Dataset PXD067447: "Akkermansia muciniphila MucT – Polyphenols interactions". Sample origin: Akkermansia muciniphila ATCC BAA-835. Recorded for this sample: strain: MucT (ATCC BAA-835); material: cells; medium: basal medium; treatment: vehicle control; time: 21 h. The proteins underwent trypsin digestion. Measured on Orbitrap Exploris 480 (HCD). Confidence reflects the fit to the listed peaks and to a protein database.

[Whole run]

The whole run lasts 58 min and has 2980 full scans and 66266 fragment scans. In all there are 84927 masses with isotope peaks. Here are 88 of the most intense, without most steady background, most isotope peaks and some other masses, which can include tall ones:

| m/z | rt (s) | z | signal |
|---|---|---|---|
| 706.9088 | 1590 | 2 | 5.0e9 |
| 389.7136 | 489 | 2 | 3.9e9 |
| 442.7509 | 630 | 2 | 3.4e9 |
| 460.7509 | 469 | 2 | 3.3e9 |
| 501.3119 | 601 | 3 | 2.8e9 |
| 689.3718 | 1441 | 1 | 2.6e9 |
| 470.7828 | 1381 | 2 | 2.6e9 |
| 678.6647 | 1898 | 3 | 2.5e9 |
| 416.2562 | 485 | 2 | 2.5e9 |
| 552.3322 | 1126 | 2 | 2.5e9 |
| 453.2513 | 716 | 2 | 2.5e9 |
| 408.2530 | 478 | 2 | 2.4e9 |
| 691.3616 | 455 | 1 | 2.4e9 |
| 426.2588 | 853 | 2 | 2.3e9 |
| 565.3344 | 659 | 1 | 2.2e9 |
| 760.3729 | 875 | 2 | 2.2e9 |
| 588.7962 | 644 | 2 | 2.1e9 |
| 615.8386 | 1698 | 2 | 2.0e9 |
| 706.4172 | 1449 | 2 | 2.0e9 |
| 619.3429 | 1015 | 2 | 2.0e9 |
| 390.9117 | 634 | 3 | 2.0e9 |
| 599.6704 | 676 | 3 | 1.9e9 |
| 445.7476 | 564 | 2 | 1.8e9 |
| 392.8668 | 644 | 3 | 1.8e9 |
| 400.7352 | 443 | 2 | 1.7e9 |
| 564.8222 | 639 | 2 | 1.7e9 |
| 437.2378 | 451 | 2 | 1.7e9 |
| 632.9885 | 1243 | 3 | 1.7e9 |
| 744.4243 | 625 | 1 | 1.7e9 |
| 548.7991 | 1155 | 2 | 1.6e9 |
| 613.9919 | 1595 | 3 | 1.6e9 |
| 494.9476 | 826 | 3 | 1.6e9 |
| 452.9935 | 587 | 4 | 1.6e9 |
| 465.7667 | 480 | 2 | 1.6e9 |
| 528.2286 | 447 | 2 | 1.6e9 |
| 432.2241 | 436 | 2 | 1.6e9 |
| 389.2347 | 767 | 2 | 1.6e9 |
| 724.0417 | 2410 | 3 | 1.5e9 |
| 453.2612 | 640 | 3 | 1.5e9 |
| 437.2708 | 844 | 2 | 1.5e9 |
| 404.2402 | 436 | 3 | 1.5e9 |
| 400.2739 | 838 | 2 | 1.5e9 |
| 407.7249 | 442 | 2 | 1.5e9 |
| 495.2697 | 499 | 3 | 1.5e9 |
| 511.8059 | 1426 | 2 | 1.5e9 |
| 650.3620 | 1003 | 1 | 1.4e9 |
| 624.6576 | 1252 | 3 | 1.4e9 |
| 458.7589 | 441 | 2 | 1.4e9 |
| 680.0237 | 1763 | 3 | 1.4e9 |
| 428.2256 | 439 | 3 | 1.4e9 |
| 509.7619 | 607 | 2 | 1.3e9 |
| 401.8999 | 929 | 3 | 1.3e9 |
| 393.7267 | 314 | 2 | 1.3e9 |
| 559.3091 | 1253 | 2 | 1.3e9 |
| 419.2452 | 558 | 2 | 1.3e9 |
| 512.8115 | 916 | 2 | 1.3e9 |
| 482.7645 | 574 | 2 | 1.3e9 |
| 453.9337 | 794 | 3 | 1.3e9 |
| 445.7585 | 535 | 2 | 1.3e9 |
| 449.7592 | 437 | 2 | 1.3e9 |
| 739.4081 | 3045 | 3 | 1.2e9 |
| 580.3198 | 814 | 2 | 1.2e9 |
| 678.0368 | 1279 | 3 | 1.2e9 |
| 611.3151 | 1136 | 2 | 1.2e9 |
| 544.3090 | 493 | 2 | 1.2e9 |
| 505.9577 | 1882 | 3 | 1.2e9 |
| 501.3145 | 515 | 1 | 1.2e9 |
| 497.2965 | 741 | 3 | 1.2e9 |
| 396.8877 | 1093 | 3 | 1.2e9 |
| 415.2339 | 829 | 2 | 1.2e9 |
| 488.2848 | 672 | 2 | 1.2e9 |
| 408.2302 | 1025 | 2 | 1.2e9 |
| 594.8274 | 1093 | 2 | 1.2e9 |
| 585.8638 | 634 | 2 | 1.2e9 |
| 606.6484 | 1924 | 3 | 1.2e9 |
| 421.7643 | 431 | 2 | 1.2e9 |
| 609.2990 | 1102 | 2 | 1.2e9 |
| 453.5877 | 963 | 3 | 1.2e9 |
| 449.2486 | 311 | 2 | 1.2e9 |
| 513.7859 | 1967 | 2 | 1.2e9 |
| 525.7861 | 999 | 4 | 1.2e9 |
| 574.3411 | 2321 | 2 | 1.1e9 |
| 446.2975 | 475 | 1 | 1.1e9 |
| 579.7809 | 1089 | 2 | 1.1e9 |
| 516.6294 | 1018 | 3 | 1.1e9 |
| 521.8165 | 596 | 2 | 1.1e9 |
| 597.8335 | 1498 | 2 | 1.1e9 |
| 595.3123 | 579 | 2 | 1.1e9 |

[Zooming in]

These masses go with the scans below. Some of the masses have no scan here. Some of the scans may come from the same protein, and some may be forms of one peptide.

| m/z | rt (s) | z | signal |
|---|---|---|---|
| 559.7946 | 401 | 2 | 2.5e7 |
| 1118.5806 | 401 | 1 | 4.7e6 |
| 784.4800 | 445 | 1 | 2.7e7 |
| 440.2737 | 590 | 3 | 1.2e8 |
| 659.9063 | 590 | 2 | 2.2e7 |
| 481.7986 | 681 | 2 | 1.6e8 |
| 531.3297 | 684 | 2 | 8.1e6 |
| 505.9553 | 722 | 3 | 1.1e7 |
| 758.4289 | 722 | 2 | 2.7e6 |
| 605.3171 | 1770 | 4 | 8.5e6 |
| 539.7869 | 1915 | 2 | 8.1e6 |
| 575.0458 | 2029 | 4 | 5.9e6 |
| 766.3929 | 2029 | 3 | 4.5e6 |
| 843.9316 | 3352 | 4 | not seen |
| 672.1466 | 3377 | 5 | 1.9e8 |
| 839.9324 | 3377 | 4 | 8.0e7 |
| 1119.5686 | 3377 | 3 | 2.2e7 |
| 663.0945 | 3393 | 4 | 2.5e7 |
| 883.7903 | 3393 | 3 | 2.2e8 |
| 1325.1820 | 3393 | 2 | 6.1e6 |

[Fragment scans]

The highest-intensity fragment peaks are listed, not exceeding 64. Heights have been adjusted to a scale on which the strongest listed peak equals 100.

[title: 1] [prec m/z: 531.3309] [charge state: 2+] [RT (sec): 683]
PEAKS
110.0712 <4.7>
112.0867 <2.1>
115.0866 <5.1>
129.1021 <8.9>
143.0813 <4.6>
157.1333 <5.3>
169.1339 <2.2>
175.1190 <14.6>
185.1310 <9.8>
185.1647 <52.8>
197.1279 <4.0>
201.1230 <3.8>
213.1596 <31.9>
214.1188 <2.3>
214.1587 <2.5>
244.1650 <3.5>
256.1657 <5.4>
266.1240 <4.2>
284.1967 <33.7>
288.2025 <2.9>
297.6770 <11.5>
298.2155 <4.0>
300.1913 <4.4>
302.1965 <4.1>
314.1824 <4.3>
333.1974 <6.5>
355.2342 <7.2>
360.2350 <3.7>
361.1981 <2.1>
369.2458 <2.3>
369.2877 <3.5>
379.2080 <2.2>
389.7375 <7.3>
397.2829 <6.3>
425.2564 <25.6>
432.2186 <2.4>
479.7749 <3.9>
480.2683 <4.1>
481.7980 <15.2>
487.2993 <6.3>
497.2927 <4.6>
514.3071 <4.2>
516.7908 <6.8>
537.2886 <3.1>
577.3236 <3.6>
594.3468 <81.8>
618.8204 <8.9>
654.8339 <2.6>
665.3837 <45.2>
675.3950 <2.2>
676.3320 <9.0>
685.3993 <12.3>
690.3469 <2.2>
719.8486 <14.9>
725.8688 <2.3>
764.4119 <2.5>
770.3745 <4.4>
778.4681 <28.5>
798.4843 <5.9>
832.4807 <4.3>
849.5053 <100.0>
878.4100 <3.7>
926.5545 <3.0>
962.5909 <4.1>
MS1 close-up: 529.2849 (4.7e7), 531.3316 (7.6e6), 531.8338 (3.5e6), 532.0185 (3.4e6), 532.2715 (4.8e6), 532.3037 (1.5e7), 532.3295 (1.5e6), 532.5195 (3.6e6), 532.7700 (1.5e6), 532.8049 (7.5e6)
Putative peptide: VIALAPHGKR
Probability correct: 0.99
From: Transcriptional regulator, MarR family with acetyltransferase activity (Amuc_0834, B2UQD2)
Assignments: y8 849.5053, y5 594.3468, a2 185.1647, y6 665.3837, b3 284.1967, b2 213.1596, y7 778.4681, y8++ 425.2564, y9++ 481.7980, y1 175.1190, y5++ 297.6770, y7++ 389.7375, y6++ 333.1974, b4 397.2829, int ALA 256.1657, immonium H 110.0712, y4 497.2927, y8-NH3 832.4807, y9 962.5909, y4-NH3 480.2683, y3 360.2350, y5-NH3 577.3236, a4 369.2877, immonium R-NH3 112.0867

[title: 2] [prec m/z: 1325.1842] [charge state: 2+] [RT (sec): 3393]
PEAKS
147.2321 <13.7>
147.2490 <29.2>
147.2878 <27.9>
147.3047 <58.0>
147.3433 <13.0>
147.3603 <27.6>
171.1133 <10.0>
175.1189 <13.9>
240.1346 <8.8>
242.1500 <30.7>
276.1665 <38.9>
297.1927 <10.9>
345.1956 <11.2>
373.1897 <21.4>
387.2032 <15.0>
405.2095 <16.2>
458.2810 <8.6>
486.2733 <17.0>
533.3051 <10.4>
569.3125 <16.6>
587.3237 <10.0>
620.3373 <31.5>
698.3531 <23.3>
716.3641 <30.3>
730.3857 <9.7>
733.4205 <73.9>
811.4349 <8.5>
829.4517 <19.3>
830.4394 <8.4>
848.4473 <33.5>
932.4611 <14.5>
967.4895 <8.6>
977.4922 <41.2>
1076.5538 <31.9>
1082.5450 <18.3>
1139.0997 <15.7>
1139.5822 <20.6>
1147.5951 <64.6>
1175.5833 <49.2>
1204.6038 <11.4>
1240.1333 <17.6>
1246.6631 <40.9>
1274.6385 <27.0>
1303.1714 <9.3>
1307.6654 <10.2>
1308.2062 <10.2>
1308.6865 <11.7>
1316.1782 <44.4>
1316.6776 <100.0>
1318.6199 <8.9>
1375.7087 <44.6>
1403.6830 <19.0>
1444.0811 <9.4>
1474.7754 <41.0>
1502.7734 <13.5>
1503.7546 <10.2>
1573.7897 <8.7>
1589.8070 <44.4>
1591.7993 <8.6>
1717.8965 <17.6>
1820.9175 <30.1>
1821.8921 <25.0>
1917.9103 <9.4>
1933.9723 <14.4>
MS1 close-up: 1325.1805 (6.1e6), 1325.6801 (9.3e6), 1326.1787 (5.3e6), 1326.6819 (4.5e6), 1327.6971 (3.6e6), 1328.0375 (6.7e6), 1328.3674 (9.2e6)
Putative peptide: VAAMLTELCKDVEVAVEDISKETR
Probability correct: 0.99
From: Transcriptional regulator, MarR family with acetyltransferase activity (Amuc_0834, B2UQD2)
Assignments: p-NH3++ 1316.6776, y6 733.4205, y10 1147.5951, b11 1175.5833, y12 1375.7087, p-H2O++ 1316.1782, y14 1589.8070, y8 977.4922, y13 1474.7754, y11 1246.6631, y2 276.1665, y7 848.4473, y9 1076.5538, y5 620.3373, b3 242.1500, b7 716.3641, y16 1820.9175, b12 1274.6385, b7-H2O 698.3531, b4 373.1897, b8 829.4517, b13 1403.6830, y19++ 1082.5450, y15 1717.8965, y22++ 1240.1333, b5 486.2733, b6-H2O 569.3125, y3 405.2095, y20++ 1139.0997, y3-H2O 387.2032, b9 932.4611, y17 1933.9723, y1 175.1189, b14 1502.7734, y21++ 1204.6038, a4 345.1956, y4 533.3051, b6 587.3237, b2 171.1133, b15 1573.7897, y17++ 967.4895, a5 458.2810, b8-H2O 811.4349, y7-H2O 830.4394

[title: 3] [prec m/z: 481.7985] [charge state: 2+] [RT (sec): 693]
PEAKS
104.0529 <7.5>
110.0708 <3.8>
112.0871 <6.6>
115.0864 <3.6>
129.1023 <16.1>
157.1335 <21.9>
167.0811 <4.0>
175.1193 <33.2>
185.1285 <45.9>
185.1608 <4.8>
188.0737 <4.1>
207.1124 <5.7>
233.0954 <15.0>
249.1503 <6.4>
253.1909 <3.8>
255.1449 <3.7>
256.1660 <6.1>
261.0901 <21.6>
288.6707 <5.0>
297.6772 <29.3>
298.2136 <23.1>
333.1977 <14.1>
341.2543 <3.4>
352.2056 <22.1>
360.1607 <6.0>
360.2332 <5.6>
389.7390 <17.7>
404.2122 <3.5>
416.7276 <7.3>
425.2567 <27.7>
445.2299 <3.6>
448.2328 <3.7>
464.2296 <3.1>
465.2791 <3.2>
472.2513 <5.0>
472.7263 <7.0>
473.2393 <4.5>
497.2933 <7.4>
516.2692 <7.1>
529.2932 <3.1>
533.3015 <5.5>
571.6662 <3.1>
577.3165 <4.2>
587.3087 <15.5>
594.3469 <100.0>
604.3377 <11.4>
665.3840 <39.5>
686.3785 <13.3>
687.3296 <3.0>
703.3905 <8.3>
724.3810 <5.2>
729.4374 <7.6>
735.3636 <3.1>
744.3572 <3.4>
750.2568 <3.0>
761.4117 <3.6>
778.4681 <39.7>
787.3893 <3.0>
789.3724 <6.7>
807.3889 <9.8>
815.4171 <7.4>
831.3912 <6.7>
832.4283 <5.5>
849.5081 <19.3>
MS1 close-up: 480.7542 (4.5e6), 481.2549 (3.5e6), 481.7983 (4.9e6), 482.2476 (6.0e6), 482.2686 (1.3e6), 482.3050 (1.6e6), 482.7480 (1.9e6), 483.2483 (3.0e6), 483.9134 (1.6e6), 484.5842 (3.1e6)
Relative to scan 1, this peptide measures about 99.06 Da lighter. The peaks in common include scan 1's y5, y5++, y6, y6++, y7, y7++, y8 and y8++. Moved by the same mass: scan 1's b3 to 185.1285 (b2 here), b4 to 298.2136 (b3 here).
Putative peptide: IALAPHGKR
Probability correct: 0.99
From: Transcriptional regulator, MarR family with acetyltransferase activity (Amuc_0834, B2UQD2)
Assignments: y5 594.3469, b2 185.1285, y7 778.4681, y6 665.3840, y1 175.1193, y5++ 297.6772, y8++ 425.2567, b3 298.2136, a2 157.1335, y8 849.5081, y7++ 389.7390, y6++ 333.1977, y4 497.2933, immonium R-NH3 112.0871, y4++ 249.1503, int ALA 256.1660, y3 360.2332, y5-NH3 577.3165, immonium H 110.0708

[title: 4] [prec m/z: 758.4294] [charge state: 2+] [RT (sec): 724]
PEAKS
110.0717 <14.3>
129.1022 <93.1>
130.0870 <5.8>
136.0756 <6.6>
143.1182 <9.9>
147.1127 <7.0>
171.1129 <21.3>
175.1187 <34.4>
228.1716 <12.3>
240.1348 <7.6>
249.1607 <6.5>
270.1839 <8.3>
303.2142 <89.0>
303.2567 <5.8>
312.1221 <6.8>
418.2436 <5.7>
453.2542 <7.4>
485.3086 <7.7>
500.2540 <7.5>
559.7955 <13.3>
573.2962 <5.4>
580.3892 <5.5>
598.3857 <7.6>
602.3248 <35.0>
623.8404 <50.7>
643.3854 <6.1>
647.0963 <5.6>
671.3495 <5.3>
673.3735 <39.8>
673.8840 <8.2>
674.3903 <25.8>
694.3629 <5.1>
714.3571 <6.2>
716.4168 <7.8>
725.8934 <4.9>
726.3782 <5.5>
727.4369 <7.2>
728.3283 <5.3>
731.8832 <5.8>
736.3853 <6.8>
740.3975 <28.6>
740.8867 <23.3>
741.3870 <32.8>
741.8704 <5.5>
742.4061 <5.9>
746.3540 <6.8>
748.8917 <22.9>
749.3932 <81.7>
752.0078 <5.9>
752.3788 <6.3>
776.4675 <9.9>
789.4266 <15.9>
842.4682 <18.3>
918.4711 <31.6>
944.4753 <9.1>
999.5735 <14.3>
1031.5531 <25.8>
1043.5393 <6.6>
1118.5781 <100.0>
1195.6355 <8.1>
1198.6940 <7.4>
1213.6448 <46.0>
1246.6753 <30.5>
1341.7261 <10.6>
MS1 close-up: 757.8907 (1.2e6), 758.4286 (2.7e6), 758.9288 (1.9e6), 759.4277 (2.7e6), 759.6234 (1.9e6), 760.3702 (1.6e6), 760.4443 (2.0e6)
Putative peptide: GLVKSLEDQKDKR
Probability correct: 0.99
From: Transcriptional regulator, MarR family with acetyltransferase activity (Amuc_0834, B2UQD2)
Assignments: y9 1118.5781, y2 303.2142, y10++ 623.8404, b11 1213.6448, y11++ 673.3735, y1 175.1187, y7 918.4711, y10 1246.6753, y5 674.3903, y8 1031.5531, b2 171.1129, b8 842.4682, y6 789.4266, y9++ 559.7955, int VK 228.1716, b12 1341.7261, a2 143.1182, b3 270.1839, b11-H2O 1195.6355, b5 485.3086, b6 598.3857, b7 727.4369, y3 418.2436, b6-H2O 580.3892

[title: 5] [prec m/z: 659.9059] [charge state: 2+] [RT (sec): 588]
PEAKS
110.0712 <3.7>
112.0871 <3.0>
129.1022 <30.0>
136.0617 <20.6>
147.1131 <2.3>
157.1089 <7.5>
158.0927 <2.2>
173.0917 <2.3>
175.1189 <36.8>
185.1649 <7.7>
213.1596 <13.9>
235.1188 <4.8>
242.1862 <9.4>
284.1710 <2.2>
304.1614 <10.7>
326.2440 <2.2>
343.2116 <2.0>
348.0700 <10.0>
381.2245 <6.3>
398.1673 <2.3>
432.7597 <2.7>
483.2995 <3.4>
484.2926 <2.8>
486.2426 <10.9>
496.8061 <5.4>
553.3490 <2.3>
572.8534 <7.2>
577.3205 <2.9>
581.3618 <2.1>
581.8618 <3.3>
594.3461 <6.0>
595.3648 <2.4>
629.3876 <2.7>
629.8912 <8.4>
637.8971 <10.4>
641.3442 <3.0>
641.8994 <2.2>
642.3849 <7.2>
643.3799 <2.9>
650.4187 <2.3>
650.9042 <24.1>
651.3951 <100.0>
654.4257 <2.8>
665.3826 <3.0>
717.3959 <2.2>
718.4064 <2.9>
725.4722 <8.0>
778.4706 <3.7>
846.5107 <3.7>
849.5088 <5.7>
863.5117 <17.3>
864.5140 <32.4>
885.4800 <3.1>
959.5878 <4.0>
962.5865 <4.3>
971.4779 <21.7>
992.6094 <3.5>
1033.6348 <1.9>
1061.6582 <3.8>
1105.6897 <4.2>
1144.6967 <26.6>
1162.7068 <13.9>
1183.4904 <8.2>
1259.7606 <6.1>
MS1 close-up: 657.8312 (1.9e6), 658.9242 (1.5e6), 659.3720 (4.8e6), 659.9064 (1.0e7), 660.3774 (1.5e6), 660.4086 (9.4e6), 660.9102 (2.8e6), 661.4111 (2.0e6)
Relative to scan 1, the neutral mass is about 257.15 Da heavier. Shared peaks include that scan's y1, y5, y6, y7, y8 and y9. Moved by the same mass: scan 1's b4 to 654.4257 (b6 here).
Putative peptide: RTVIALAPHGKR
Probability correct: 0.99
From: Transcriptional regulator, MarR family with acetyltransferase activity (Amuc_0834, B2UQD2)
Assignments: p-NH3++ 651.3951, y1 175.1189, b11 1144.6967, p-H2O++ 650.9042, y11 1162.7068, int VI 213.1596, b7 725.4722, int VI-CO 185.1649, y1-H2O 157.1089, b11++ 572.8534, y7-NH3++ 381.2245, y5 594.3461, y8 849.5088, int PH 235.1188, y9 962.5865, b9 959.5878, y10 1061.6582, immonium H 110.0712, y7 778.4706, y11++ 581.8618, y6 665.3826, immonium R-NH3 112.0871, y5-NH3 577.3205, b6 654.4257, y1-NH3 158.0927, y3-NH3 343.2116

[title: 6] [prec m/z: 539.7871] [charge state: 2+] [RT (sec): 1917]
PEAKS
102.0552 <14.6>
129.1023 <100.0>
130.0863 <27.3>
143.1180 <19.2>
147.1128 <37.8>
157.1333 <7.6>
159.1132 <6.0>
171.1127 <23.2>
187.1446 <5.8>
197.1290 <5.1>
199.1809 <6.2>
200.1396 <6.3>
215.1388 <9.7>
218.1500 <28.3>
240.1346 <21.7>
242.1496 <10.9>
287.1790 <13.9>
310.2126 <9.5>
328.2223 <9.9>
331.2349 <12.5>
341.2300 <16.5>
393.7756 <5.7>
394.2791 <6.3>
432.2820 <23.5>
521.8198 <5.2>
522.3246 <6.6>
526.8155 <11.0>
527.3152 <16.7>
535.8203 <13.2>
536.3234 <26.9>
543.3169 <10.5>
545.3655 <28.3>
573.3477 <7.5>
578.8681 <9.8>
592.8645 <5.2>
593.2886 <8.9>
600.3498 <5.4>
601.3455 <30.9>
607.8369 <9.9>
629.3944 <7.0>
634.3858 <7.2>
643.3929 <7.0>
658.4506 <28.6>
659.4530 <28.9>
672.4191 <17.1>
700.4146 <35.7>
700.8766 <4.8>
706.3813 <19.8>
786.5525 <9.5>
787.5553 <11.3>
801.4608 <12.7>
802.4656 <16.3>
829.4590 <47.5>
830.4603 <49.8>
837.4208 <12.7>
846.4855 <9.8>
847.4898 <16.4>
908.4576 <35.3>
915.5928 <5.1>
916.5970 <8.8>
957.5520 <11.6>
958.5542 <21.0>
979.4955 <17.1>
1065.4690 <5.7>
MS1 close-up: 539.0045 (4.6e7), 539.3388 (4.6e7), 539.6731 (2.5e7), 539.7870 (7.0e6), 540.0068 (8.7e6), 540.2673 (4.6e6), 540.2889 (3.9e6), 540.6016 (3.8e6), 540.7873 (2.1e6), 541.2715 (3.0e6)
Putative peptide: VAAMLTELCK
Probability correct: 0.99
From: Transcriptional regulator, MarR family with acetyltransferase activity (Amuc_0834, B2UQD2)
Assignments: y1-H2O 129.1023, y1 147.1128, y8 908.4576, y1-NH3 130.0863, b2 171.1127, y6 706.3813, a2 143.1180, y9 979.4955, immonium E 102.0552, y7 837.4208, b3 242.1496
Likely co-fragmented peptide: ALRPYVEKLITLAK (3+, m/z 539.00): y2 218.1500, y3 331.2349, b3 341.2300, y4 432.2820, y5 545.3655, b5 601.3455, y6 658.4506, b6 700.4146, b7 829.4590, y8 915.5928, b8 957.5520

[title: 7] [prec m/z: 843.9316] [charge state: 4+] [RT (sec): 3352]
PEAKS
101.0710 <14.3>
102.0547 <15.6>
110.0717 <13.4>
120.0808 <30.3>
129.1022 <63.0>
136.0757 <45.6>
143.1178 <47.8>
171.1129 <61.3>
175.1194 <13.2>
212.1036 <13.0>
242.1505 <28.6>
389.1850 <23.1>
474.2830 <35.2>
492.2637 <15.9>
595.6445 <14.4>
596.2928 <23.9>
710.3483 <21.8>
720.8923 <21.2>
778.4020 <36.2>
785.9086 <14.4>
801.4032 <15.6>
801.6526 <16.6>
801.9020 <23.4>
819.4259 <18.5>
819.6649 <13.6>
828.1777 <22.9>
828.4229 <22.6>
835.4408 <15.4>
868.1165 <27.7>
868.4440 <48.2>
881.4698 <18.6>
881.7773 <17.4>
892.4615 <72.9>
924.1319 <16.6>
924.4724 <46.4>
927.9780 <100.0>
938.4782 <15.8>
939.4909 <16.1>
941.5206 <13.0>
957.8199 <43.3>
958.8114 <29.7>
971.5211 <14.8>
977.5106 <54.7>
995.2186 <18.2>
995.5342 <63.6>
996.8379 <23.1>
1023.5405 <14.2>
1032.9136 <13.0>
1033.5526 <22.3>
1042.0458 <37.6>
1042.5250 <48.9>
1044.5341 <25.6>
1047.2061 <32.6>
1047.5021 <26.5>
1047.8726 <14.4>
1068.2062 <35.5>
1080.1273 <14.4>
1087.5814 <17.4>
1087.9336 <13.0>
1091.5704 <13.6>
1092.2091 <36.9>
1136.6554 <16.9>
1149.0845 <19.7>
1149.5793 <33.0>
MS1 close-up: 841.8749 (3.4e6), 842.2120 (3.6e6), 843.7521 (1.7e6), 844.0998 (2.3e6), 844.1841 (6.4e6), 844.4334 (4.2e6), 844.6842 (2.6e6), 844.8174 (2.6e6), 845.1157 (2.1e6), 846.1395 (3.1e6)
Compared with scan 2, the neutral mass is about 723.34 Da heavier. The peaks in common include scan 2's b2, b3 and y1.
Putative peptide: VAAM[Oxidation]LTELCKDVEVAVEDISKETRHDLWR
Probability correct: 0.99
From: Transcriptional regulator, MarR family with acetyltransferase activity (Amuc_0834, B2UQD2)
Assignments: y15++ 927.9780, y14++ 892.4615, b2 171.1129, y16++ 977.5106, a2 143.1178, y23+++ 13C 924.4724, y24+++ 957.8199, y17++ 1042.0458, y12++ 778.4020, y27+++ 1068.2062, y3 474.2830, y19++ 13C 1149.5793, b3 242.1505, y26+++ 1044.5341, b11++ 596.2928, y27++++ 13C2 801.9020, b4 389.1850, b13++ 710.3483, y11++ 720.8923, y19++ 1149.0845, y27++++ 13C 801.6526, y23+++ 924.1319, y7++ 492.2637, immonium E 102.0547, y27++++ 801.4032, y18++ 1091.5704, immonium H 110.0717, y1 175.1194

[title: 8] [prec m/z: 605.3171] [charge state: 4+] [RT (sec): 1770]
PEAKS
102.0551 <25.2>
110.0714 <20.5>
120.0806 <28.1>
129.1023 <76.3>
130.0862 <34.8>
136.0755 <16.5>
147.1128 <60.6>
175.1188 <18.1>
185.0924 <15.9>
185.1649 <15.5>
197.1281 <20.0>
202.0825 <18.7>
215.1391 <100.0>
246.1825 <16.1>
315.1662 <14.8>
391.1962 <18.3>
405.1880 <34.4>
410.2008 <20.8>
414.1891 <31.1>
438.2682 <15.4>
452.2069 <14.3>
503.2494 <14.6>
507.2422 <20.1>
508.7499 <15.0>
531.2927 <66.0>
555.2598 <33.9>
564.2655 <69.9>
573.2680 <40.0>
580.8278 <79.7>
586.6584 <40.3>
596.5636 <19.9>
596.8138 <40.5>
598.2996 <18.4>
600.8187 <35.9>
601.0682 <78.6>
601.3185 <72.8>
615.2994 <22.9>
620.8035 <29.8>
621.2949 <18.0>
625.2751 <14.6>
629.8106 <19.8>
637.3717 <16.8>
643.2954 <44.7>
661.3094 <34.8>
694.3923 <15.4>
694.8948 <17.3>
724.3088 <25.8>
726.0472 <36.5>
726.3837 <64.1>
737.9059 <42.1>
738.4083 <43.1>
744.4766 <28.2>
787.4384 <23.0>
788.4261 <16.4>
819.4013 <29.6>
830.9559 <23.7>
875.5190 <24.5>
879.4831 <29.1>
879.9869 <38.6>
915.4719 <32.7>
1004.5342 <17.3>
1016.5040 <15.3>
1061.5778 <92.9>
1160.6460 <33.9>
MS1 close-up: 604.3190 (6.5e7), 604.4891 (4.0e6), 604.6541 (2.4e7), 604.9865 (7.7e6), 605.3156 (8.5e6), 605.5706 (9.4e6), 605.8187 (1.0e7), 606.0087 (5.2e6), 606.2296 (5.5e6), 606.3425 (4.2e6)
Putative peptide: EIGHSHPSVSNIVGEMTARGLVK
Probability correct: 0.90
From: Transcriptional regulator, MarR family with acetyltransferase activity (Amuc_0834, B2UQD2)
Assignments: a2 215.1391, y10 1061.5778, y11++ 580.8278, p-NH3++++ 601.0682, y1-H2O 129.1023, p-NH3++++ 13C 601.3185, b11-H2O++ 564.2655, y10++ 531.2927, y21+++ 13C 726.3837, y1 147.1128, b6-H2O 643.2954, y14++ 13C 738.4083, y14++ 737.9059, y17+++ 586.6584, b11++ 573.2680, y17++ 13C 879.9869, y21+++ 726.0472, p-H2O++++ 600.8187, y1-NH3 130.0862, b6 661.3094, y11 1160.6460, b8-H2O++ 414.1891, b12-H2O++ 620.8035, y17++ 879.4831, y7 744.4766, a1 102.0551, y8 875.5190, y16++ 830.9559, y15++ 787.4384, immonium H 110.0714, b10-H2O++ 507.2422, b12++ 629.8106, int SN 202.0825, b12-NH3++ 621.2949, y13++ 13C 694.8948, y12++ 637.3717, y2 246.1825, int PS 185.0924, y13++ 694.3923, int SNI 315.1662

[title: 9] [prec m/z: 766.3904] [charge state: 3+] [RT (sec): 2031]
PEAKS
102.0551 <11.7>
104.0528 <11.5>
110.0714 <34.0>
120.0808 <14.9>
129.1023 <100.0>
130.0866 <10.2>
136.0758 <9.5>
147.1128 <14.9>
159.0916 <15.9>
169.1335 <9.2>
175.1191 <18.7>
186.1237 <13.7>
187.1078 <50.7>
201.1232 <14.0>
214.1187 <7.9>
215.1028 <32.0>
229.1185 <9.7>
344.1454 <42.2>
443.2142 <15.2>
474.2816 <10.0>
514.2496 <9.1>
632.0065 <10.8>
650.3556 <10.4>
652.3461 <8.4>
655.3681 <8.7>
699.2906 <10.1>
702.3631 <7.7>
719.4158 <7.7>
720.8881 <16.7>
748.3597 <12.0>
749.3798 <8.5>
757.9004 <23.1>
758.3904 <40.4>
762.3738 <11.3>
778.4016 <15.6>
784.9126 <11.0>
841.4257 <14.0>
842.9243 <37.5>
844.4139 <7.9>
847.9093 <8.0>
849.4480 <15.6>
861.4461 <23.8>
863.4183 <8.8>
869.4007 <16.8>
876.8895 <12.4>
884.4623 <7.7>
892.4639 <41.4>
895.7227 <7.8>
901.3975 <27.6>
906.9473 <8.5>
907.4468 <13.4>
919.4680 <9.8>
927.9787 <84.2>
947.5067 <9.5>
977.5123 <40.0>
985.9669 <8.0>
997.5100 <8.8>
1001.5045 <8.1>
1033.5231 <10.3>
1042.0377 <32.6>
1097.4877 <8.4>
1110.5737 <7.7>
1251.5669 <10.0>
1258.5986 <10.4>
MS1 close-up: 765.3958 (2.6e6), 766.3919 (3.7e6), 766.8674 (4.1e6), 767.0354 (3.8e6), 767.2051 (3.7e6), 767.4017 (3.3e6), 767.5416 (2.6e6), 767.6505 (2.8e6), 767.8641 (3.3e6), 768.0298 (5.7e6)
Relative to scan 7, this peptide measures about 1075.55 Da lighter. The peaks in common include that scan's y1, y3, y11++, y12++, y14++, y15++, y16++ and y17++.
Putative peptide: DVEVAVEDISKETRHDLWR
Probability correct: 0.99
From: Transcriptional regulator, MarR family with acetyltransferase activity (Amuc_0834, B2UQD2)
Assignments: y15++ 927.9787, a2 187.1078, b3 344.1454, y14++ 892.4639, y16++ 977.5123, y13++ 842.9243, immonium H 110.0714, y17++ 1042.0377, b2 215.1028, y1 175.1191, y11++ 720.8881, immonium W 159.0916, y12++ 778.4016, b4 443.2142, int IS 201.1232, immonium E 102.0551, y17-NH3++ 1033.5231, y3 474.2816, y15-NH3++ 919.4680, int VE 229.1185, b5 514.2496

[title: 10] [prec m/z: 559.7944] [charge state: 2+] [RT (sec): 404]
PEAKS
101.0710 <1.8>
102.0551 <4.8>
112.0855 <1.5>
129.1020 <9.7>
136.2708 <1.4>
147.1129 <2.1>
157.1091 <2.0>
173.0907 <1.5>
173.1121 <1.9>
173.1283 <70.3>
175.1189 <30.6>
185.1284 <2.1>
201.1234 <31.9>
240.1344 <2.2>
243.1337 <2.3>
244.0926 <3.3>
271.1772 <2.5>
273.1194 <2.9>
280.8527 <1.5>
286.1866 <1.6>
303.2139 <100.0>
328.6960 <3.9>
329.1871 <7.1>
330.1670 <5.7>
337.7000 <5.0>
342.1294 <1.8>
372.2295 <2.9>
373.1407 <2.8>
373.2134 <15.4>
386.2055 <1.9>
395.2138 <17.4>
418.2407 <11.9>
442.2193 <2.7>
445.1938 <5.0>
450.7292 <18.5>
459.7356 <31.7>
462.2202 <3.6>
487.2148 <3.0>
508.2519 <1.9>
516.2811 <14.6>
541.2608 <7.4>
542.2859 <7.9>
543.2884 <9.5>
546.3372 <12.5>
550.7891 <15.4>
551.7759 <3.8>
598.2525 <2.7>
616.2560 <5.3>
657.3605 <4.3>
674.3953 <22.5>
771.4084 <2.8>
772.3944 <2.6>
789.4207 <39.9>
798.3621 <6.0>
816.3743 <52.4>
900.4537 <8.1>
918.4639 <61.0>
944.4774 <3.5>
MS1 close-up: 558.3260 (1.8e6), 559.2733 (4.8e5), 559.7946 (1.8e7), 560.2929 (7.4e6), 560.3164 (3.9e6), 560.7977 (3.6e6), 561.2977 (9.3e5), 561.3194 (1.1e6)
Compared with scan 4, the neutral mass is about 397.27 Da lighter. Recurring here: that scan's y1, y2, y3, y5, y6 and y7. Moved by the same mass: scan 4's b7 to 330.1670 (b3 here), b8 to 445.1938 (b4 here), b11 to 816.3743 (b7 here), b12 to 944.4774 (b8 here).
Putative peptide: SLEDQKDKR
Probability correct: 0.99
From: Transcriptional regulator, MarR family with acetyltransferase activity (Amuc_0834, B2UQD2)
Assignments: y2 303.2139, a2 173.1283, y7 918.4639, b7 816.3743, y6 789.4207, b2 201.1234, y7++ 459.7356, y1 175.1189, y5 674.3953, y7-H2O++ 450.7292, y6++ 395.2138, p-H2O++ 550.7891, y8++ 516.2811, y4 546.3372, y3 418.2407, y7-H2O 900.4537, y5-NH3++ 329.1871, b7-H2O 798.3621, b3 330.1670, b4 445.1938, y5++ 337.7000, immonium E 102.0551, y5-H2O++ 328.6960, b8 944.4774, int DQ 244.0926, int DQKD 487.2148, y6-H2O 771.4084, y6-NH3 772.3944, int LE 243.1337, y1-H2O 157.1091, y6-H2O++ 386.2055, immonium Q 101.0710, y2-NH3 286.1866, immonium R-NH3 112.0855

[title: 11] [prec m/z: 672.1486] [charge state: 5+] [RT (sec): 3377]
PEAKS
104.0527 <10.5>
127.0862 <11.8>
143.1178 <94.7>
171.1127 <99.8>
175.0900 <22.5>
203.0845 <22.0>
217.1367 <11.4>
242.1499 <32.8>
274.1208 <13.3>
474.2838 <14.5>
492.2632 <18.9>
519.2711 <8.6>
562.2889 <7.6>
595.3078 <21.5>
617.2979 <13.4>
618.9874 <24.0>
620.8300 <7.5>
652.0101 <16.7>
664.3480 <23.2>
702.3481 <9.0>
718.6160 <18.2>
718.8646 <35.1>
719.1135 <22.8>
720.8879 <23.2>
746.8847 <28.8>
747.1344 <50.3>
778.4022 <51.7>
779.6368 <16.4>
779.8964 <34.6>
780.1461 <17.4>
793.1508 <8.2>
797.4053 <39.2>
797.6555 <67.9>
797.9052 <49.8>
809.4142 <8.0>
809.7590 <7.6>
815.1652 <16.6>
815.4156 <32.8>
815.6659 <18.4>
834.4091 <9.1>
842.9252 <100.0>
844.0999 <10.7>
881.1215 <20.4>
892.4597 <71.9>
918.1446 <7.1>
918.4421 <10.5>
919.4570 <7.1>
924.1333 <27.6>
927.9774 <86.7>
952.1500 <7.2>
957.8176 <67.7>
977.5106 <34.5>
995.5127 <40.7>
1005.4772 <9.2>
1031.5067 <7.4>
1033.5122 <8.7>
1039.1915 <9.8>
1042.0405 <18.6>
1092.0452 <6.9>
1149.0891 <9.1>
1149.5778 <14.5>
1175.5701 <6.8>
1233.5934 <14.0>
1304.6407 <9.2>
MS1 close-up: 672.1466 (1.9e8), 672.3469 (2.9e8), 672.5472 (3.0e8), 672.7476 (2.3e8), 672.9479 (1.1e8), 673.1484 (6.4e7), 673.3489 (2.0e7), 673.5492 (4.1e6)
Against scan 7, the neutral mass is about 15.99 Da lighter. Recurring here: scan 7's y12++, y14++, y15++, y16++, y17++, y19++, y23+++ and y24+++. Moved by the same mass, divided by the ion's charge: that scan's b13++ to 702.3481, y26+++ to 1039.1915.
Putative peptide: VAAMLTELCKDVEVAVEDISKETRHDLWR
Probability correct: 0.99
From: Transcriptional regulator, MarR family with acetyltransferase activity (Amuc_0834, B2UQD2)
Assignments: y13++ 842.9252, b2 171.1127, a2 143.1178, y15++ 927.9774, y14++ 892.4597, y24+++ 957.8176, y12++ 778.4022, y25+++ 995.5127, y16++ 977.5106, b3 242.1499, y23+++ 924.1333, y15+++ 618.9874, y11++ 720.8879, y10++ 664.3480, int AM-CO 175.0900, int AM 203.0845, y14+++ 595.3078, y22+++ 881.1215, y7++ 492.2632, y17++ 1042.0405, y16+++ 652.0101, y3 474.2838, int AAM 274.1208, immonium M 104.0527, y26+++ 1039.1915, y13-NH3++ 834.4091, y19++ 1149.0891, b13++ 702.3481, y17-NH3++ 1033.5122, y12+++ 519.2711, y13+++ 562.2889, y9++ 620.8300, y15-NH3++ 919.4570

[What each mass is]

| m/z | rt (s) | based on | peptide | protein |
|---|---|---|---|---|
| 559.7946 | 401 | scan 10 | SLEDQKDKR | Transcriptional regulator, MarR family with acetyltransferase activity (B2UQD2) |
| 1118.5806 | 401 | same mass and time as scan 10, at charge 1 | SLEDQKDKR | Transcriptional regulator, MarR family with acetyltransferase activity (B2UQD2) |
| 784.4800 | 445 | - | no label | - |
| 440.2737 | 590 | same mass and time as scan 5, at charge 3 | RTVIALAPHGKR | Transcriptional regulator, MarR family with acetyltransferase activity (B2UQD2) |
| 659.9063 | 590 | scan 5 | RTVIALAPHGKR | Transcriptional regulator, MarR family with acetyltransferase activity (B2UQD2) |
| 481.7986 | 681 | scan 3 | IALAPHGKR | Transcriptional regulator, MarR family with acetyltransferase activity (B2UQD2) |
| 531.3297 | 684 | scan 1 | VIALAPHGKR | Transcriptional regulator, MarR family with acetyltransferase activity (B2UQD2) |
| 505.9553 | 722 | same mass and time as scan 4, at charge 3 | GLVKSLEDQKDKR | Transcriptional regulator, MarR family with acetyltransferase activity (B2UQD2) |
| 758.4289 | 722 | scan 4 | GLVKSLEDQKDKR | Transcriptional regulator, MarR family with acetyltransferase activity (B2UQD2) |
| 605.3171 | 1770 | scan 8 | EIGHSHPSVSNIVGEMTARGLVK | Transcriptional regulator, MarR family with acetyltransferase activity (B2UQD2) |
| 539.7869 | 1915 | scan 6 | VAAMLTELCK | Transcriptional regulator, MarR family with acetyltransferase activity (B2UQD2) |
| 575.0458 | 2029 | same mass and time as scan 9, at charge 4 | DVEVAVEDISKETRHDLWR | Transcriptional regulator, MarR family with acetyltransferase activity (B2UQD2) |
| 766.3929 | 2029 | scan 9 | DVEVAVEDISKETRHDLWR | Transcriptional regulator, MarR family with acetyltransferase activity (B2UQD2) |
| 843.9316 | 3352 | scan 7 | VAAM[Oxidation]LTELCKDVEVAVEDISKETRHDLWR | Transcriptional regulator, MarR family with acetyltransferase activity (B2UQD2) |
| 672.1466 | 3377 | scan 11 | VAAMLTELCKDVEVAVEDISKETRHDLWR | Transcriptional regulator, MarR family with acetyltransferase activity (B2UQD2) |
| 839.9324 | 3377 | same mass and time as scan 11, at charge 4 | VAAMLTELCKDVEVAVEDISKETRHDLWR | Transcriptional regulator, MarR family with acetyltransferase activity (B2UQD2) |
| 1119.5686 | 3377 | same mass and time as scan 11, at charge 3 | VAAMLTELCKDVEVAVEDISKETRHDLWR | Transcriptional regulator, MarR family with acetyltransferase activity (B2UQD2) |
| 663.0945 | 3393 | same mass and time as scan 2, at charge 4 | VAAMLTELCKDVEVAVEDISKETR | Transcriptional regulator, MarR family with acetyltransferase activity (B2UQD2) |
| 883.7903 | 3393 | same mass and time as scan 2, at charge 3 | VAAMLTELCKDVEVAVEDISKETR | Transcriptional regulator, MarR family with acetyltransferase activity (B2UQD2) |
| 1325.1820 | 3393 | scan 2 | VAAMLTELCKDVEVAVEDISKETR | Transcriptional regulator, MarR family with acetyltransferase activity (B2UQD2) |

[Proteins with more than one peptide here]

- Scans 1, 2, 3, 4, 5, 6, 7, 8, 9, 10 and 11: 10 peptides of Transcriptional regulator, MarR family with acetyltransferase activity (Amuc_0834, B2UQD2). These scans cover residues 63-135 of its 318 residues.